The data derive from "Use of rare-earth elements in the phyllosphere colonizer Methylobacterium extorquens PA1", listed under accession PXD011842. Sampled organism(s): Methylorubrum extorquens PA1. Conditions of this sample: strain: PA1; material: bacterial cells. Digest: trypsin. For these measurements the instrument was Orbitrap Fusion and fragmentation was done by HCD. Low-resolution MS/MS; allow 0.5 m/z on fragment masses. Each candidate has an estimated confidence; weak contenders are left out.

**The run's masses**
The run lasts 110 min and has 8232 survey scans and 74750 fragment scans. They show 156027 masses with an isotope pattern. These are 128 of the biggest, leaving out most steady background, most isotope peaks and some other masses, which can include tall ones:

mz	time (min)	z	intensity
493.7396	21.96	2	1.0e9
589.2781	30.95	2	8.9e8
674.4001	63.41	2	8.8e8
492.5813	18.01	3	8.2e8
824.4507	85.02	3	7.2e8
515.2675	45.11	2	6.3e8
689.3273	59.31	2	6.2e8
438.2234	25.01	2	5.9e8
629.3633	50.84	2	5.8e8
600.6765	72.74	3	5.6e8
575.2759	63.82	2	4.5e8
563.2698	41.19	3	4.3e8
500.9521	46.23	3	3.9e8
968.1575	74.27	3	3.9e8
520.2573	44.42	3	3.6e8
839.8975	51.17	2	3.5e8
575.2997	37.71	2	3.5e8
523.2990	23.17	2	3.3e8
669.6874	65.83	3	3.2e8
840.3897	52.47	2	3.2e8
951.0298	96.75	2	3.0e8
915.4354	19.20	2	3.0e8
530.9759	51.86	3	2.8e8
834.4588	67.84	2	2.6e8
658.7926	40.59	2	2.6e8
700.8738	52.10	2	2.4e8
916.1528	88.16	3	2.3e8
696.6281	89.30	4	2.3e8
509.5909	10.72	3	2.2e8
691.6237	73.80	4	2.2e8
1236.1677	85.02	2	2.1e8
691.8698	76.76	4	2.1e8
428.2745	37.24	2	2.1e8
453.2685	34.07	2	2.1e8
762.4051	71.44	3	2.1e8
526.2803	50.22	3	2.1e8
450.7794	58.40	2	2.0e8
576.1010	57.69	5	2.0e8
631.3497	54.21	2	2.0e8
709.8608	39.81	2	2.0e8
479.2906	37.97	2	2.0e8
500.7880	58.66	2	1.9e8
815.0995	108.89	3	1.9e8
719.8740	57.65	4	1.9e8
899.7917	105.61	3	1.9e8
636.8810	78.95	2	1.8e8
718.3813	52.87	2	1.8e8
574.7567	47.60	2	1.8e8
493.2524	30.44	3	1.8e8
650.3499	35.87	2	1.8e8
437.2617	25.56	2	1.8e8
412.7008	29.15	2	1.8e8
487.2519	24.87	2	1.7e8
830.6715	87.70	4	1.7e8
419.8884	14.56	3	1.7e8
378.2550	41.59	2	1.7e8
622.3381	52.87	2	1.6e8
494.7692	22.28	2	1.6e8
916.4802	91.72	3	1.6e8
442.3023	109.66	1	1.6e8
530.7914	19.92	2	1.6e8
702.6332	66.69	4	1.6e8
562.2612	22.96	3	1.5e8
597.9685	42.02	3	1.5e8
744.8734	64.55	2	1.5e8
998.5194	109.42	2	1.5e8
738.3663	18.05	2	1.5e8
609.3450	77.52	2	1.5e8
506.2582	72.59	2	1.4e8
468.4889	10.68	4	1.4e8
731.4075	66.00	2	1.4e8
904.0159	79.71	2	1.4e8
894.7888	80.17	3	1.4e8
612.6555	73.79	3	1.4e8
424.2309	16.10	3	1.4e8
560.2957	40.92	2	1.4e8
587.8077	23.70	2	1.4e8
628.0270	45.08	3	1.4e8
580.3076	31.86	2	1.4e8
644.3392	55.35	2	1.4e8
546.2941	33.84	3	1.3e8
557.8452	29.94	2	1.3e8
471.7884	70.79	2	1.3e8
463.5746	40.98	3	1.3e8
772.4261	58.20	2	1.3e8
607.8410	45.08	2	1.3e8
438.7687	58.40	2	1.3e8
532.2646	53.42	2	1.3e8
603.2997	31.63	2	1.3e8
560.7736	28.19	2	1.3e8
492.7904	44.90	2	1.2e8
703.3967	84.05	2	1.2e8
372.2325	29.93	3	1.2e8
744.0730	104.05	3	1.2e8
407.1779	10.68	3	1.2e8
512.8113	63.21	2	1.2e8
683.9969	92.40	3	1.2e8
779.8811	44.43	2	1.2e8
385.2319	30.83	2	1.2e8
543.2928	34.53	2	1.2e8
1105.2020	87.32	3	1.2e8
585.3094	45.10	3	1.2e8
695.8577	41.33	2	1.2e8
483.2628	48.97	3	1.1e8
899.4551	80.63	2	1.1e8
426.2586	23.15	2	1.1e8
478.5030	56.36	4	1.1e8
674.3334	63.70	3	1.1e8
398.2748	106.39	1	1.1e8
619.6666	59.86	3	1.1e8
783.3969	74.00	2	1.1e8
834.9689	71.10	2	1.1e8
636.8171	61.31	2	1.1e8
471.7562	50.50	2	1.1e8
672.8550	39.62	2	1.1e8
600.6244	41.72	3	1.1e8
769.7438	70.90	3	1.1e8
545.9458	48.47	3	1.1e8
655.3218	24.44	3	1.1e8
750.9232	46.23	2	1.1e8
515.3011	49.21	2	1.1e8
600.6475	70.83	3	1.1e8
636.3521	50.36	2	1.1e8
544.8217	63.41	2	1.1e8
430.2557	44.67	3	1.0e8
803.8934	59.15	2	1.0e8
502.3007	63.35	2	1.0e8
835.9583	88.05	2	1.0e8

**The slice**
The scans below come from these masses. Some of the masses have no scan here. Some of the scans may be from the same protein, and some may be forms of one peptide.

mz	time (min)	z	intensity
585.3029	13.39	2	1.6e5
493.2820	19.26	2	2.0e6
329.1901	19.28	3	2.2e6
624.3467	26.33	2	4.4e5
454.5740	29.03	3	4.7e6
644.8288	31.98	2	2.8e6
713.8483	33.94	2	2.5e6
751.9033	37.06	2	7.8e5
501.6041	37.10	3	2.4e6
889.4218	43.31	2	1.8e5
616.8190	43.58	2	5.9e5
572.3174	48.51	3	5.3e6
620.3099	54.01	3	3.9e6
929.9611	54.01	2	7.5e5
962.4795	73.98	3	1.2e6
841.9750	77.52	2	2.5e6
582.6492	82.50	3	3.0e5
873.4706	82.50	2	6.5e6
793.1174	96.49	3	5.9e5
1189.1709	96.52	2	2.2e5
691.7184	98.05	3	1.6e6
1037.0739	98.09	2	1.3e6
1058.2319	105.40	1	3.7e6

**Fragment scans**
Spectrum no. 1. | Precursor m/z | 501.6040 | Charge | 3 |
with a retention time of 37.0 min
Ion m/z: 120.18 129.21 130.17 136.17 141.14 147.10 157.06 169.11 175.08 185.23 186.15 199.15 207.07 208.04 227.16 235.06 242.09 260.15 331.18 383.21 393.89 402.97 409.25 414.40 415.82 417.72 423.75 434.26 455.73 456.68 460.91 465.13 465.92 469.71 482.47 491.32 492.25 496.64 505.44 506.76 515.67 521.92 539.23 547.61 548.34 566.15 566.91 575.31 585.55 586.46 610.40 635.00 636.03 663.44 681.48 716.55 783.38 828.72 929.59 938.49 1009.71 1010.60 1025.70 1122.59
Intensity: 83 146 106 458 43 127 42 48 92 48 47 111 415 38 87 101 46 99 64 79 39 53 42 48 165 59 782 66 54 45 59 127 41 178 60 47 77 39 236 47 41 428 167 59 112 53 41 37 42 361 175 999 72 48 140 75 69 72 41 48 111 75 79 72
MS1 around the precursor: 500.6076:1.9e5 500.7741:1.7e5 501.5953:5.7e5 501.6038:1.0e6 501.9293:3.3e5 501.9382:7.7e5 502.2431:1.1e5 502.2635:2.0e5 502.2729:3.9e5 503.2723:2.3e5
Assigned peaks:
* 147.10 = y1 +K
* 260.15 = y2 +L
* 331.18 = y3 +A
* 929.59 = y9
* 465.13 = y9(2+)
* 521.92 = y10(2+) +L
* 586.46 = y11(2+) +E
* 635.00 = y12(2+) +P
* 423.75 = y12(3+)
* 235.06 = b2 +AY
* 515.67 = b9(2+)
* 207.07 = a2
* 136.17 = immonium Y
Top candidate: AYPELGRENAAALK
Certainty: 0.99
Source protein: NADP oxidoreductase (BK022_13760, A0A1S1P4N8, Methylorubrum extorquens)

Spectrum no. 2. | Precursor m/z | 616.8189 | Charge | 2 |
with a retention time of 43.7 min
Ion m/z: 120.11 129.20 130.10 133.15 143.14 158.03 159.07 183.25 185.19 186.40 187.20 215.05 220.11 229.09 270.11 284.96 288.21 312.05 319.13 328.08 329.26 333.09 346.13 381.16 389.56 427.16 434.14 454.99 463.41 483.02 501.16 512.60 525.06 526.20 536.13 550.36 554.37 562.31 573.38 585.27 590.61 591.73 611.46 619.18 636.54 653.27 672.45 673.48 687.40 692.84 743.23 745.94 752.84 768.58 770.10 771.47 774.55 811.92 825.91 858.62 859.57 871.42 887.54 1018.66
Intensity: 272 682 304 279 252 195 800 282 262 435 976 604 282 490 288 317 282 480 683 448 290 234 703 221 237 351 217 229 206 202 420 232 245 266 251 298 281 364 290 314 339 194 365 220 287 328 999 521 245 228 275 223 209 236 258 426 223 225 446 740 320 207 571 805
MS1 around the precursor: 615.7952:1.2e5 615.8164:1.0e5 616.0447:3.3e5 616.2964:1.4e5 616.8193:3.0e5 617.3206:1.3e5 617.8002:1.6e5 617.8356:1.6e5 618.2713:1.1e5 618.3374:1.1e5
Assigned peaks:
* 346.13 = y3 +PTE
* 672.45 = y6 +GRI
* 771.47 = y7 +V
* 858.62 = y8 +S
* 1018.66 = y9 +C(cam)
* 215.05 = b2 +TL
* 774.55 = b7
* 887.54 = b8 +I
* 187.20 = a2
* 434.14 = a4
* 673.48 = y6 isotope
* 859.57 = y8 isotope
Top candidate: TLC(cam)SVGRIPTE
Certainty: 0.99
Source protein: Uncharacterized protein (KEC54_04380, A0AAX3WH19, Methylorubrum extorquens)

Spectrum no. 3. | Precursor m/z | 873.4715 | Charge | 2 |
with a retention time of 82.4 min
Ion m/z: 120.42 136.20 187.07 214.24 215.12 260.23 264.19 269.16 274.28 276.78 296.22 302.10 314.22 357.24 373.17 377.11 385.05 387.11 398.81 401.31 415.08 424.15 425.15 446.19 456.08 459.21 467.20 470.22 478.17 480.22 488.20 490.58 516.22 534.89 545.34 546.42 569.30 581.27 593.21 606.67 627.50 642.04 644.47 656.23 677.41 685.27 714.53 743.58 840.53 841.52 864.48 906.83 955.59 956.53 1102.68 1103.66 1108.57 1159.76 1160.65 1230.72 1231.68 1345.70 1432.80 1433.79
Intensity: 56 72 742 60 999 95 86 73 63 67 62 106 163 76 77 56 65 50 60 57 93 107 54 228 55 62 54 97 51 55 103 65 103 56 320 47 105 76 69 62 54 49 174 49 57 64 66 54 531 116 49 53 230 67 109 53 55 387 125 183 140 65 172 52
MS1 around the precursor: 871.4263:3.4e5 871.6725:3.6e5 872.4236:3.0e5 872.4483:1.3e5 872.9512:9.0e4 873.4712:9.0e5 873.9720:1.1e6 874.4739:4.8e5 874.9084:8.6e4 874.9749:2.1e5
Assigned peaks:
* 260.23 = y2 +LK
* 446.19 = y4 +GE
* 545.34 = y5 +V
* 644.47 = y6 +V
* 743.58 = y7 +V
* 840.53 = y8 +P
* 955.59 = y9 +D
* 1102.68 = y10 +F
* 1159.76 = y11 +G
* 1230.72 = y12 +A
* 1345.70 = y13 +D
* 1432.80 = y14 +S
* 215.12 = b2 +TL
* 314.22 = b3 +V
* 401.31 = b4 +S
* 516.22 = b5 +D
* 627.50 = y6-NH3
* 296.22 = b3-H2O
* 569.30 = b6-H2O
* 187.07 = a2
* 488.20 = a5
* 864.48 = p-H2O(2+)
* 546.42 = y5 isotope
* 841.52 = y8 isotope
* 956.53 = y9 isotope
* 1103.66 = y10 isotope
* 1160.65 = y11 isotope
* 1231.68 = y12 isotope
* 1433.79 = y14 isotope
Top candidate: TLVSDAGFDPVVVGELK
Certainty: 0.99
Source protein: NADP oxidoreductase (BK022_13760, A0A1S1P4N8, Methylorubrum extorquens)

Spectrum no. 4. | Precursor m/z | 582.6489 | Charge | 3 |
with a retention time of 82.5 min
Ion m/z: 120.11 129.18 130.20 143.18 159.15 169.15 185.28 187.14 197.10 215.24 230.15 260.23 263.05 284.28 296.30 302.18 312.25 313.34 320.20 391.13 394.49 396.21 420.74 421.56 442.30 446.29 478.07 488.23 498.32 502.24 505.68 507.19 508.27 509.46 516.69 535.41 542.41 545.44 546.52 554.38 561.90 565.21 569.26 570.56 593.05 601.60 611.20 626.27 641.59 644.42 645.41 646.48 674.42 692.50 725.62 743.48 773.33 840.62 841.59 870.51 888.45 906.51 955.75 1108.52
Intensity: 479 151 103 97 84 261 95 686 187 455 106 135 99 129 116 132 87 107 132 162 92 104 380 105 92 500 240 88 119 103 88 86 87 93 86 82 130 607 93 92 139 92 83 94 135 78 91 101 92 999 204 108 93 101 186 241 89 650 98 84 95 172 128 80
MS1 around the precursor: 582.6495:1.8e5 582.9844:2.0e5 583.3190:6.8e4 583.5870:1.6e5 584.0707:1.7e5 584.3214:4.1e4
Same neutral mass as scan 3, in a different charge state and at about the same time. Shared peaks include scan 3's b2, y2, y4, y5, y7, y8 and y9.
Assigned peaks:
* 260.23 = y2 +LK
* 446.29 = y4 +GE
* 545.44 = y5 +V
* 743.48 = y7 +VV
* 840.62 = y8 +P
* 420.74 = y8(2+)
* 955.75 = y9 +D
* 215.24 = b2 +TL
* 396.21 = b8(2+)
* 906.51 = b9 +D
* 502.24 = b10(2+) +P
* 601.60 = b12(2+) +VV
* 129.18 = y1-H2O
* 296.30 = b3-H2O
* 498.32 = b5-H2O
* 888.45 = b9-H2O
* 187.14 = a2
* 644.42 = b7 or y6
* 120.11 = immonium F
* 546.52 = y5 isotope
* 841.59 = y8 isotope
Top candidate: TLVSDAGFDPVVVGELK
Certainty: 0.99
Source protein: NADP oxidoreductase (BK022_13760, A0A1S1P4N8, Methylorubrum extorquens)

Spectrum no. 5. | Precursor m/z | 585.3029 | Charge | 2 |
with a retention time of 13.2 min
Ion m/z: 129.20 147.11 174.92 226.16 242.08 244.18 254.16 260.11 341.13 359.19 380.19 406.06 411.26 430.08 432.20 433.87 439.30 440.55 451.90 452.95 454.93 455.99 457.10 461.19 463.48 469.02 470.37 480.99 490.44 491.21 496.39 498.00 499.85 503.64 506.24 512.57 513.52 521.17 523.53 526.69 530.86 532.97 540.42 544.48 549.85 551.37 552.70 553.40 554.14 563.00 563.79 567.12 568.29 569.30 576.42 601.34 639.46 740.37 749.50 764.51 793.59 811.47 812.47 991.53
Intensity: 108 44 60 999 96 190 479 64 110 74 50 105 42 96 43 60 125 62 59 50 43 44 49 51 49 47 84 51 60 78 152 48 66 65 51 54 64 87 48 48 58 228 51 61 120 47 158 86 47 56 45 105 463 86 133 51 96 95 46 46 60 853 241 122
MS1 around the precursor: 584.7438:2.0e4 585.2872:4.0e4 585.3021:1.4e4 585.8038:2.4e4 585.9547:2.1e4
Assigned peaks:
* 147.11 = y1 +K
* 244.18 = y2 +P
* 601.34 = y6
* 811.47 = y8 +PI
* 260.11 = b2 +(cam)-MA
* 129.20 = y1-H2O
* 226.16 = y2-H2O
* 242.08 = b2-H2O
* 551.37 = b5-H2O
* 341.13 = b3-H2O or y3-H2O
* 576.42 = p-H2O(2+)
* 812.47 = y8 isotope
Top candidate: (cam)-MAVPIAGNDPK
Certainty: 0.85
Not ruled out: something unlisted, probability 0.15
Source protein: NADP oxidoreductase (BK022_13760, A0A1S1P4N8, Methylorubrum extorquens)

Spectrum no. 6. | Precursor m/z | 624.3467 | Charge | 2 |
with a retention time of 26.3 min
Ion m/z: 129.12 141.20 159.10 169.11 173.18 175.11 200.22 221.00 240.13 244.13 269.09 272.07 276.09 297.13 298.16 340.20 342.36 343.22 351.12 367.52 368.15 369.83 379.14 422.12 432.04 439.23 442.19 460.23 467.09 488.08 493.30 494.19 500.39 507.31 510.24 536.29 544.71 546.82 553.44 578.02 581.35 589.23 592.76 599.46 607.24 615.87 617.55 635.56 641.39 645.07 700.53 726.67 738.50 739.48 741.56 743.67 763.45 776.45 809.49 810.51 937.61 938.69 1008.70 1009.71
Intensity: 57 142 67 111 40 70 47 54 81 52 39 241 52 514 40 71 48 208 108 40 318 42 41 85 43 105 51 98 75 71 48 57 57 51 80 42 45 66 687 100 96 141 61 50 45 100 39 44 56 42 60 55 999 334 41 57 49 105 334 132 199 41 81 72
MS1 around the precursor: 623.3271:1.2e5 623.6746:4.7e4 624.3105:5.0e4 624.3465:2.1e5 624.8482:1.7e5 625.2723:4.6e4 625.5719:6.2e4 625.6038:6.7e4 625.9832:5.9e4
Assigned peaks:
* 175.11 = y1 +R
* 343.22 = y3 +PA
* 442.19 = y4 +V
* 641.39 = y6 +AQ
* 738.50 = y7 +P
* 369.83 = y7(2+)
* 809.49 = y8 +A
* 937.61 = y9 +Q
* 1008.70 = y10 +A
* 553.44 = y11(2+) +P
* 240.13 = b3 +AAP
* 439.23 = b5 +AQ
* 510.24 = b6 +A
* 607.24 = b7 +P
* 422.12 = b5-NH3
* 493.30 = b6-NH3
* 589.23 = b7-H2O or y12(2+)
* 739.48 = y7 isotope
* 810.51 = y8 isotope
* 938.69 = y9 isotope
Top candidate: AAPAQAPAQVPAR
Certainty: 0.99
Source protein: ABC-2 type transporter (Mchl_0501, B7L1P2, Methylorubrum extorquens)

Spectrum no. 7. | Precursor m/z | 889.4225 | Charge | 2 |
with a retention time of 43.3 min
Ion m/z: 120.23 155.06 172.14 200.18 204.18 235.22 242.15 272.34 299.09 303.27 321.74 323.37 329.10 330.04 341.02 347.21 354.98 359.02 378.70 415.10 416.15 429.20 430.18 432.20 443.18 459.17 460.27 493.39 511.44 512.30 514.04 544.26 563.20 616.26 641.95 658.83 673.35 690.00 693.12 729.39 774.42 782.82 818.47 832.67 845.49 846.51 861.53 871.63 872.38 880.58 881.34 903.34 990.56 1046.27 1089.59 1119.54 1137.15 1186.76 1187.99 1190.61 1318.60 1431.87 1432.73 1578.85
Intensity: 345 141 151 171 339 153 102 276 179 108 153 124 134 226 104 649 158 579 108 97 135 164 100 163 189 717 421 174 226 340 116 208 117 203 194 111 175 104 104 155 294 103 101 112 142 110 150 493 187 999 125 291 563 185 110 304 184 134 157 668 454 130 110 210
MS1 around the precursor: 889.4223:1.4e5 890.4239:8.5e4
Assigned peaks:
* 272.34 = y2 +PR
* 359.02 = y3 +S
* 544.26 = y6 +GGA
* 673.35 = y7 +E
* 774.42 = y8 +T
* 903.34 = y9 +E
* 990.56 = y10 +S
* 1119.54 = y11 +E
* 1190.61 = y12 +A
* 1318.60 = y13 +Q
* 1431.87 = y14 +L
* 1578.85 = y15 +F
* 200.18 = b2 +QA
* 347.21 = b3 +F
* 329.10 = b3-H2O
* 330.04 = b3-NH3
* 443.18 = b4-NH3
* 172.14 = a2
* 432.20 = a4
* 880.58 = p-H2O(2+)
* 120.23 = immonium F
* 1432.73 = y14 isotope
Top candidate: QAFLQAESETEGGASPR
Certainty: 0.99
Source protein: Methyltransferase domain-containing protein (KEC54_01295, A0AAX3WHV0, Methylorubrum extorquens)

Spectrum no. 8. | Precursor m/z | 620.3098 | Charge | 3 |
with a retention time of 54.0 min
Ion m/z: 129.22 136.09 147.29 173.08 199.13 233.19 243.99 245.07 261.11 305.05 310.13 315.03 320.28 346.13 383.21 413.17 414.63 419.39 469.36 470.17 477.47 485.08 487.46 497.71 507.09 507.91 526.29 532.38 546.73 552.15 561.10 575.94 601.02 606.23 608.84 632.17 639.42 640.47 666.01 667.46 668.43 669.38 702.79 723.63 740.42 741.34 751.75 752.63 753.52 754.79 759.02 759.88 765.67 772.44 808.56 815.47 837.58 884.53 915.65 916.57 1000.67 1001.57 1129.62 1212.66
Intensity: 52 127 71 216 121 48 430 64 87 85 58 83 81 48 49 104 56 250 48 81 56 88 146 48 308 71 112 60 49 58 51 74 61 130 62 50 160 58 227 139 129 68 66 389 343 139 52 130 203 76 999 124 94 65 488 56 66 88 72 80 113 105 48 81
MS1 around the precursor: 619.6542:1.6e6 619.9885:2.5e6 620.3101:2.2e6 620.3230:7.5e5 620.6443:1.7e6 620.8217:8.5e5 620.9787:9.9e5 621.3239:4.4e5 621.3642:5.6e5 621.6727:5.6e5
Assigned peaks:
* 147.29 = y1 +K
* 305.05 = y3 +SA
* 532.38 = y6 +GAV
* 487.46 = y10(2+)
* 666.01 = y13(2+) +EVE
* 723.63 = y14(2+) +D
* 759.02 = y15(2+) +A
* 808.56 = y16(2+) +V
* 173.08 = b2 +DG
* 243.99 = b3 +A
* 129.22 = y1-H2O
Top candidate: DGAVADEVERDGIGAVSAK
Certainty: 0.99
Source protein: NADP oxidoreductase (BK022_13760, A0A1S1P4N8, Methylorubrum extorquens)

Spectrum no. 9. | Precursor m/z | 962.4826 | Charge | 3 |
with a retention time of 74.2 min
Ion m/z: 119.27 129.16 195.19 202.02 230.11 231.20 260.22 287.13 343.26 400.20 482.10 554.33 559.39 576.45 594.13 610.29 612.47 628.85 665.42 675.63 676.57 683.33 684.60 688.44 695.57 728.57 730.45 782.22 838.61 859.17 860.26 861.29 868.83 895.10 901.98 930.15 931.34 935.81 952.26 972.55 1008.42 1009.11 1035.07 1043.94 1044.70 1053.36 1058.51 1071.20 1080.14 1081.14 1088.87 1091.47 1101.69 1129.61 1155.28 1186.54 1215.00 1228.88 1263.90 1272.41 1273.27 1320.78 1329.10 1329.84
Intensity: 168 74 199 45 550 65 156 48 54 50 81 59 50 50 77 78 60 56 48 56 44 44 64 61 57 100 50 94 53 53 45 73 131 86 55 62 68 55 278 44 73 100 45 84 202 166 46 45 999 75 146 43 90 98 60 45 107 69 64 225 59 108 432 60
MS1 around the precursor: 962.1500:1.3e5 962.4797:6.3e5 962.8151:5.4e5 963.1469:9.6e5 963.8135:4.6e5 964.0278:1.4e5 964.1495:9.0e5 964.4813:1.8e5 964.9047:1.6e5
Assigned peaks: no ion series assigned
Top candidate: none found

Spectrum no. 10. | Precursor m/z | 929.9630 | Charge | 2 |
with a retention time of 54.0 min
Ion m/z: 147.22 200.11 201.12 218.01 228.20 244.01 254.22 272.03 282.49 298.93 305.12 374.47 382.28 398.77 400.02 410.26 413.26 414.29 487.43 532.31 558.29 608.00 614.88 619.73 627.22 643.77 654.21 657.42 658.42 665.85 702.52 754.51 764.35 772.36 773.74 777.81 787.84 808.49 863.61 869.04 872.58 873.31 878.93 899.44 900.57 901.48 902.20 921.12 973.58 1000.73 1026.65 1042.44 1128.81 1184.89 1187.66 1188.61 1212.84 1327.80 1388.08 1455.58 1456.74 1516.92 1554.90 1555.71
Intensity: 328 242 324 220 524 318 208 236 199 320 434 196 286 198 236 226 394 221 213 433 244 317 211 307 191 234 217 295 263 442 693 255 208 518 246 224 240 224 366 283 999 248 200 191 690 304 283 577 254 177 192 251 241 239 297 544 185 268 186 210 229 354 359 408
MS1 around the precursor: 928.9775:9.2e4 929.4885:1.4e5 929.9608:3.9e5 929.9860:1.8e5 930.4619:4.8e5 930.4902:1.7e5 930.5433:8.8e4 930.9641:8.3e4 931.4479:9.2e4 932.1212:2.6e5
Same neutral mass as scan 8, at another charge and at about the same time. The peaks in common include that scan's b3, y1, y3, y6, y10(2+), y13(2+) and y16(2+).
Assigned peaks:
* 147.22 = y1 +K
* 218.01 = y2 +A
* 305.12 = y3 +S
* 532.31 = y6 +GAV
* 702.52 = y8 +GI
* 973.58 = y10 +RD
* 487.43 = y10(2+)
* 665.85 = y13(2+) +EVE
* 1516.92 = y15 +AD
* 808.49 = y16(2+) +V
* 872.58 = y18(2+) +GA
* 244.01 = b3 +DGA
* 1042.44 = b10
* 608.00 = b12(2+) +DG
* 1327.80 = b13 +I
* 1455.58 = b15 +GA
* 1554.90 = b16 +V
* 200.11 = y2-H2O
* 921.12 = p-H2O(2+)
* 1456.74 = b15 isotope
* 1555.71 = b16 isotope
Top candidate: DGAVADEVERDGIGAVSAK
Certainty: 0.99
Source protein: NADP oxidoreductase (BK022_13760, A0A1S1P4N8, Methylorubrum extorquens)

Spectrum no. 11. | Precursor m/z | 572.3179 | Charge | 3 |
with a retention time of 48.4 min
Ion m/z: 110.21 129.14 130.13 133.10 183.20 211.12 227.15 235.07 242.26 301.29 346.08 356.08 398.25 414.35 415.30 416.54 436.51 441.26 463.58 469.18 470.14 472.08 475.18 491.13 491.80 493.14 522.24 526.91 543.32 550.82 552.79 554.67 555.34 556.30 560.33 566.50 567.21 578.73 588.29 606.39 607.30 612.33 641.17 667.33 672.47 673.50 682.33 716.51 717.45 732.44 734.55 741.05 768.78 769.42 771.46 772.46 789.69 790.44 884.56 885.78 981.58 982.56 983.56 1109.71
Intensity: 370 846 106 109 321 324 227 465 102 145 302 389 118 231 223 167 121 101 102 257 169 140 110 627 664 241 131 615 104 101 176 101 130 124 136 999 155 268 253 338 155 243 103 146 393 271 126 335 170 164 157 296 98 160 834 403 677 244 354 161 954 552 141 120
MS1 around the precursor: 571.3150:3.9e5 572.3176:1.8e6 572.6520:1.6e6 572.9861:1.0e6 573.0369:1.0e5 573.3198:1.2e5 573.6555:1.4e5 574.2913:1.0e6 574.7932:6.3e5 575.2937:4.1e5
Assigned peaks:
* 301.29 = y3 +GPK
* 414.35 = y4 +L
* 543.32 = y5 +E
* 672.47 = y6 +E
* 771.46 = y7 +V
* 884.56 = y8 +L
* 981.58 = y9 +P
* 491.13 = y9(2+)
* 1109.71 = y10 +K
* 555.34 = y10(2+)
* 612.33 = y11(2+) +L
* 741.05 = y13(2+) +EE
* 789.69 = y14(2+) +P
* 526.91 = y14(3+)
* 235.07 = b2 +HP
* 493.14 = b4 +EE
* 606.39 = b5 +L
* 734.55 = b6 +K
* 522.24 = b9(2+) +PLV
* 129.14 = y1-H2O
* 227.15 = y2-NH3
* 475.18 = b4-H2O
* 588.29 = b5-H2O
* 566.50 = p-H2O(3+)
* 110.21 = immonium H
* 607.30 = b5 isotope
* 772.46 = y7 isotope
* 982.56 = y9 isotope
Top candidate: HPEELKPLVEELGPK
Certainty: 0.99
Source protein: NADP oxidoreductase (BK022_13760, A0A1S1P4N8, Methylorubrum extorquens)

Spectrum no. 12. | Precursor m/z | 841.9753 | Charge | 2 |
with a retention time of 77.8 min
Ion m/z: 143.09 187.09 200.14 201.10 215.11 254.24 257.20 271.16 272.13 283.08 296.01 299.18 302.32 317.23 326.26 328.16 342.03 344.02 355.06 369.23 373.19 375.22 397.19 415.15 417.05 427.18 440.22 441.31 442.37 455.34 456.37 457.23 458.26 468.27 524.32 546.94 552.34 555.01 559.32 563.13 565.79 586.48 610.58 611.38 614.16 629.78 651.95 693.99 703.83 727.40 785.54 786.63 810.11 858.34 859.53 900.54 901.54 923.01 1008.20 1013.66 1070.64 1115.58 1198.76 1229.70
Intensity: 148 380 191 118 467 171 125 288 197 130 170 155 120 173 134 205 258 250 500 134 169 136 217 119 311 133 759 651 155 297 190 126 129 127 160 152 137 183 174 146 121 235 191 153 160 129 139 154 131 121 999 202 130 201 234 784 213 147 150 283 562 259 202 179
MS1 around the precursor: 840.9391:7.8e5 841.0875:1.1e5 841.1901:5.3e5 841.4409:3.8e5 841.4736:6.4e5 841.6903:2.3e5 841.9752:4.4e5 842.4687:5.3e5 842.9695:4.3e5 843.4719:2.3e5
Assigned peaks: no ion series assigned
Top candidate: no peptide assigned

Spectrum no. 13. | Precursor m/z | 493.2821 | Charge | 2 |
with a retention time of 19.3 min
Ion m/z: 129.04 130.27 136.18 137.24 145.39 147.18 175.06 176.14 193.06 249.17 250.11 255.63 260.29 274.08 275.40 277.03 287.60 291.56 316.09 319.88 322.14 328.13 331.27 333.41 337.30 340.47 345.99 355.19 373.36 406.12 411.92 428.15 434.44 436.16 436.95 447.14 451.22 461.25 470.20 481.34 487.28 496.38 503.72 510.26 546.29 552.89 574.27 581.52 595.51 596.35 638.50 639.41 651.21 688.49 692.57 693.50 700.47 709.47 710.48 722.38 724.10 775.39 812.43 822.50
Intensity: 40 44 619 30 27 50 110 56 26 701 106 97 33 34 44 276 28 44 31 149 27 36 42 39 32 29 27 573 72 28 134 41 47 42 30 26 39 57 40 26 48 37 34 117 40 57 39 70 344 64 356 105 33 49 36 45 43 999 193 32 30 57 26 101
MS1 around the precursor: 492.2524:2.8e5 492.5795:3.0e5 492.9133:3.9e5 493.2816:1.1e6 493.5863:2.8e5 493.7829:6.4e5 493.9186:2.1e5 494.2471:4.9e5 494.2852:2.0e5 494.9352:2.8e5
Assigned peaks:
* 175.06 = y1 +R
* 274.08 = y2 +V
* 373.36 = y3 +V
* 510.26 = y4 +H
* 255.63 = y4(2+)
* 581.52 = y5 +A
* 638.50 = y6 +G
* 319.88 = y6(2+)
* 709.47 = y7 +A
* 822.50 = y8 +L
* 411.92 = y8(2+)
* 277.03 = b2 +YL
* 249.17 = a2
* 355.19 = y7(2+) or y3-H2O
* 639.41 = y6 isotope
* 710.48 = y7 isotope
Top candidate: YLAGAHVVR
Certainty: 0.99
Source protein: NADP oxidoreductase (BK022_13760, A0A1S1P4N8, Methylorubrum extorquens)

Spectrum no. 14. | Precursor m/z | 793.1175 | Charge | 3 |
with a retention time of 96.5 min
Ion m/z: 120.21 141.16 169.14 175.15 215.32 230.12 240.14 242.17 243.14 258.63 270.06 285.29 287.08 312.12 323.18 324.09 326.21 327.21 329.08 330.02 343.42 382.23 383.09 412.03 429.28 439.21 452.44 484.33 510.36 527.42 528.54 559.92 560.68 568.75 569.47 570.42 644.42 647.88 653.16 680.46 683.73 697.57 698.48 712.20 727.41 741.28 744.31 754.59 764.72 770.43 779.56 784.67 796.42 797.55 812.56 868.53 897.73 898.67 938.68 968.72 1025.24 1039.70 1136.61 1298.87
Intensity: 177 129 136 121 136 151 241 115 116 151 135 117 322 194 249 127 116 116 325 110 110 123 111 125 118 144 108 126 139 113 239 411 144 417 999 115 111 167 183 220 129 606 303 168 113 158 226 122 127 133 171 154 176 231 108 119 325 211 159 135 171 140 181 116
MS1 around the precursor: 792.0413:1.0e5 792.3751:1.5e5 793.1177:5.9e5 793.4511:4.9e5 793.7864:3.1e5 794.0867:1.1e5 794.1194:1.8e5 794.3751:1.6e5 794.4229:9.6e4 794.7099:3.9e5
Assigned peaks:
* 175.15 = y1 +R
* 569.47 = y5
* 285.29 = y5(2+)
* 697.57 = y6 +Q
* 796.42 = y7 +V
* 897.73 = y8 +T
* 968.72 = y9 +A
* 1039.70 = y10 +A
* 1136.61 = y11 +P
* 568.75 = y11(2+)
* 243.14 = b2 +EL
* 744.31 = b7
* 741.28 = b15(2+)
* 680.46 = y6-NH3
* 779.56 = y7-NH3
* 559.92 = y11-H2O(2+)
* 326.21 = b3-H2O
* 510.36 = b5-H2O
* 938.68 = b9-H2O
* 215.32 = a2
* 528.54 = b5 or b10(2+)
* 570.42 = y5 isotope
* 698.48 = y6 isotope
* 898.67 = y8 isotope
Top candidate: ELTIASELVVGEPAATVQPILAR
Certainty: 0.99
Source protein: Uncharacterized protein (KEC54_04380, A0AAX3WH19, Methylorubrum extorquens)

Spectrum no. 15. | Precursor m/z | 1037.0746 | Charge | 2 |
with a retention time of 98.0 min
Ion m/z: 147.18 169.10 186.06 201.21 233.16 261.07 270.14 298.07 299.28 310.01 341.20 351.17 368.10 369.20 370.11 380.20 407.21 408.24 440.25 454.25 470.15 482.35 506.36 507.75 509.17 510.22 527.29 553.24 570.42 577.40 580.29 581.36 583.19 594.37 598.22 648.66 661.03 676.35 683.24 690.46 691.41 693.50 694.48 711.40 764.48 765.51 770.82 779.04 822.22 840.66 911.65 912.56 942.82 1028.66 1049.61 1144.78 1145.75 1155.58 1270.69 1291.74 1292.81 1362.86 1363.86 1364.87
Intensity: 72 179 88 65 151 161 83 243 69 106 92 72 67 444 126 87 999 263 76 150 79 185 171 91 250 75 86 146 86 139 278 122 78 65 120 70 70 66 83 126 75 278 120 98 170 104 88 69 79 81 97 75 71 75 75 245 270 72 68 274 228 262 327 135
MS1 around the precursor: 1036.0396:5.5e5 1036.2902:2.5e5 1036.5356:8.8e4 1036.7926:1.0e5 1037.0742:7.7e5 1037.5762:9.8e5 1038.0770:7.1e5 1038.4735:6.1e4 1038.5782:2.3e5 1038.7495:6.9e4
Assigned peaks:
* 147.18 = y1 +K
* 407.21 = y3 +PY
* 506.36 = y4 +V
* 577.40 = y5 +A
* 690.46 = y6 +I
* 1144.78 = y11
* 1291.74 = y12 +F
* 1362.86 = y13 +A
* 527.29 = b6
* 598.22 = b7 +A
* 711.40 = b8 +I
* 1270.69 = b14
* 380.20 = b5-H2O
* 580.29 = b7-H2O
* 693.50 = b8-H2O
* 764.48 = b9-H2O
* 570.42 = a7
* 408.24 = y3 isotope
* 581.36 = b7-H2O isotope
* 694.48 = b8-H2O isotope
* 765.51 = b9-H2O isotope
* 1292.81 = y12 isotope
Top candidate: AGTPAEAIAFGNAVLIAVPYK
Certainty: 0.99
Source protein: NADP oxidoreductase (BK022_13760, A0A1S1P4N8, Methylorubrum extorquens)

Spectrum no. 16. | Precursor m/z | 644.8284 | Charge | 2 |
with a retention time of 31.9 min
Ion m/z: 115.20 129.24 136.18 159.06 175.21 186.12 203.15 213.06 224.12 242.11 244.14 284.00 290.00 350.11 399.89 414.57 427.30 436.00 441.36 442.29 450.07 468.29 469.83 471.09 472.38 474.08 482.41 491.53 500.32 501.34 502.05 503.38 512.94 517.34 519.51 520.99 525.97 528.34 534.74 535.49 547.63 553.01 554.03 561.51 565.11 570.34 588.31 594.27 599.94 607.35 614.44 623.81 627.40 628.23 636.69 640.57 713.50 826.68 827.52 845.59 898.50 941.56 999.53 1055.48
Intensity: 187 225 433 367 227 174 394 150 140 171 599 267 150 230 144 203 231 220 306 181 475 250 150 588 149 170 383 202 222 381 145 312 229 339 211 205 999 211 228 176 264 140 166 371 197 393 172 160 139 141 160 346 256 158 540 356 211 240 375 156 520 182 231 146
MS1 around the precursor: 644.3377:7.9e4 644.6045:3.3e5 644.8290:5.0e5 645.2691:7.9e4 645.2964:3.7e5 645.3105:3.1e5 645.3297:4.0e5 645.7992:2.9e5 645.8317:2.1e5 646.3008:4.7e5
Assigned peaks:
* 203.15 = y2 +AL
* 290.00 = y3 +S
* 588.31 = y12(2+)
* 713.50 = b7
* 827.52 = b8 +N
* 898.50 = b9 +A
* 450.07 = b9(2+)
* 999.53 = b10 +T
* 636.69 = p-NH3(2+)
Top candidate: IGREEGANATSAL
Certainty: 0.98
Source protein: Amino acid transporter (BK022_16425, A0A1S1P7C6, Methylorubrum extorquens)

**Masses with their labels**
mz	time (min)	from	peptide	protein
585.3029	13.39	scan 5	(cam)-MAVPIAGNDPK	NADP oxidoreductase (A0A1S1P4N8)
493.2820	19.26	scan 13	YLAGAHVVR	NADP oxidoreductase (A0A1S1P4N8)
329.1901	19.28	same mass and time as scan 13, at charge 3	YLAGAHVVR	NADP oxidoreductase (A0A1S1P4N8)
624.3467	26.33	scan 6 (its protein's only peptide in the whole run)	AAPAQAPAQVPAR	ABC-2 type transporter (B7L1P2) (rests on one peptide)
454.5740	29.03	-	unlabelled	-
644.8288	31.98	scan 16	IGREEGANATSAL	Amino acid transporter (A0A1S1P7C6)
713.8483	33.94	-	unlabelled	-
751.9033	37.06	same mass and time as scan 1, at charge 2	AYPELGRENAAALK	NADP oxidoreductase (A0A1S1P4N8)
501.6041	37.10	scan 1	AYPELGRENAAALK	NADP oxidoreductase (A0A1S1P4N8)
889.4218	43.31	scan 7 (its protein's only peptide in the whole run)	QAFLQAESETEGGASPR	Methyltransferase domain-containing protein (A0AAX3WHV0) (rests on one peptide)
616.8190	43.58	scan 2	TLC(cam)SVGRIPTE	Uncharacterized protein (A0AAX3WH19)
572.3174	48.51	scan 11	HPEELKPLVEELGPK	NADP oxidoreductase (A0A1S1P4N8)
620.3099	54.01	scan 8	DGAVADEVERDGIGAVSAK	NADP oxidoreductase (A0A1S1P4N8)
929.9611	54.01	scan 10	DGAVADEVERDGIGAVSAK	NADP oxidoreductase (A0A1S1P4N8)
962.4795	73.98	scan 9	unlabelled	-
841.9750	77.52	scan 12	unlabelled	-
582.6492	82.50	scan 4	TLVSDAGFDPVVVGELK	NADP oxidoreductase (A0A1S1P4N8)
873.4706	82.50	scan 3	TLVSDAGFDPVVVGELK	NADP oxidoreductase (A0A1S1P4N8)
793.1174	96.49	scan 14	ELTIASELVVGEPAATVQPILAR	Uncharacterized protein (A0AAX3WH19)
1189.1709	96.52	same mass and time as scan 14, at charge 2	ELTIASELVVGEPAATVQPILAR	Uncharacterized protein (A0AAX3WH19)
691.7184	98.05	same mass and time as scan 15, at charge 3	AGTPAEAIAFGNAVLIAVPYK	NADP oxidoreductase (A0A1S1P4N8)
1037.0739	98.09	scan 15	AGTPAEAIAFGNAVLIAVPYK	NADP oxidoreductase (A0A1S1P4N8)
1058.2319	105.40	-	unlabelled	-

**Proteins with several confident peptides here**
- Scans 1, 3, 4, 5, 8, 10, 11, 13 and 15: 7 peptides of NADP oxidoreductase (BK022_13760, A0A1S1P4N8, Methylorubrum extorquens). These scans cover residues 69-83, 86-120, 135-162, 183-193 and 200-216 of its 245 residues.
- Scans 2 and 14: 2 peptides of Uncharacterized protein (KEC54_04380, A0AAX3WH19, Methylorubrum extorquens). These scans cover residues 81-103 and 136-146 of its 146 residues.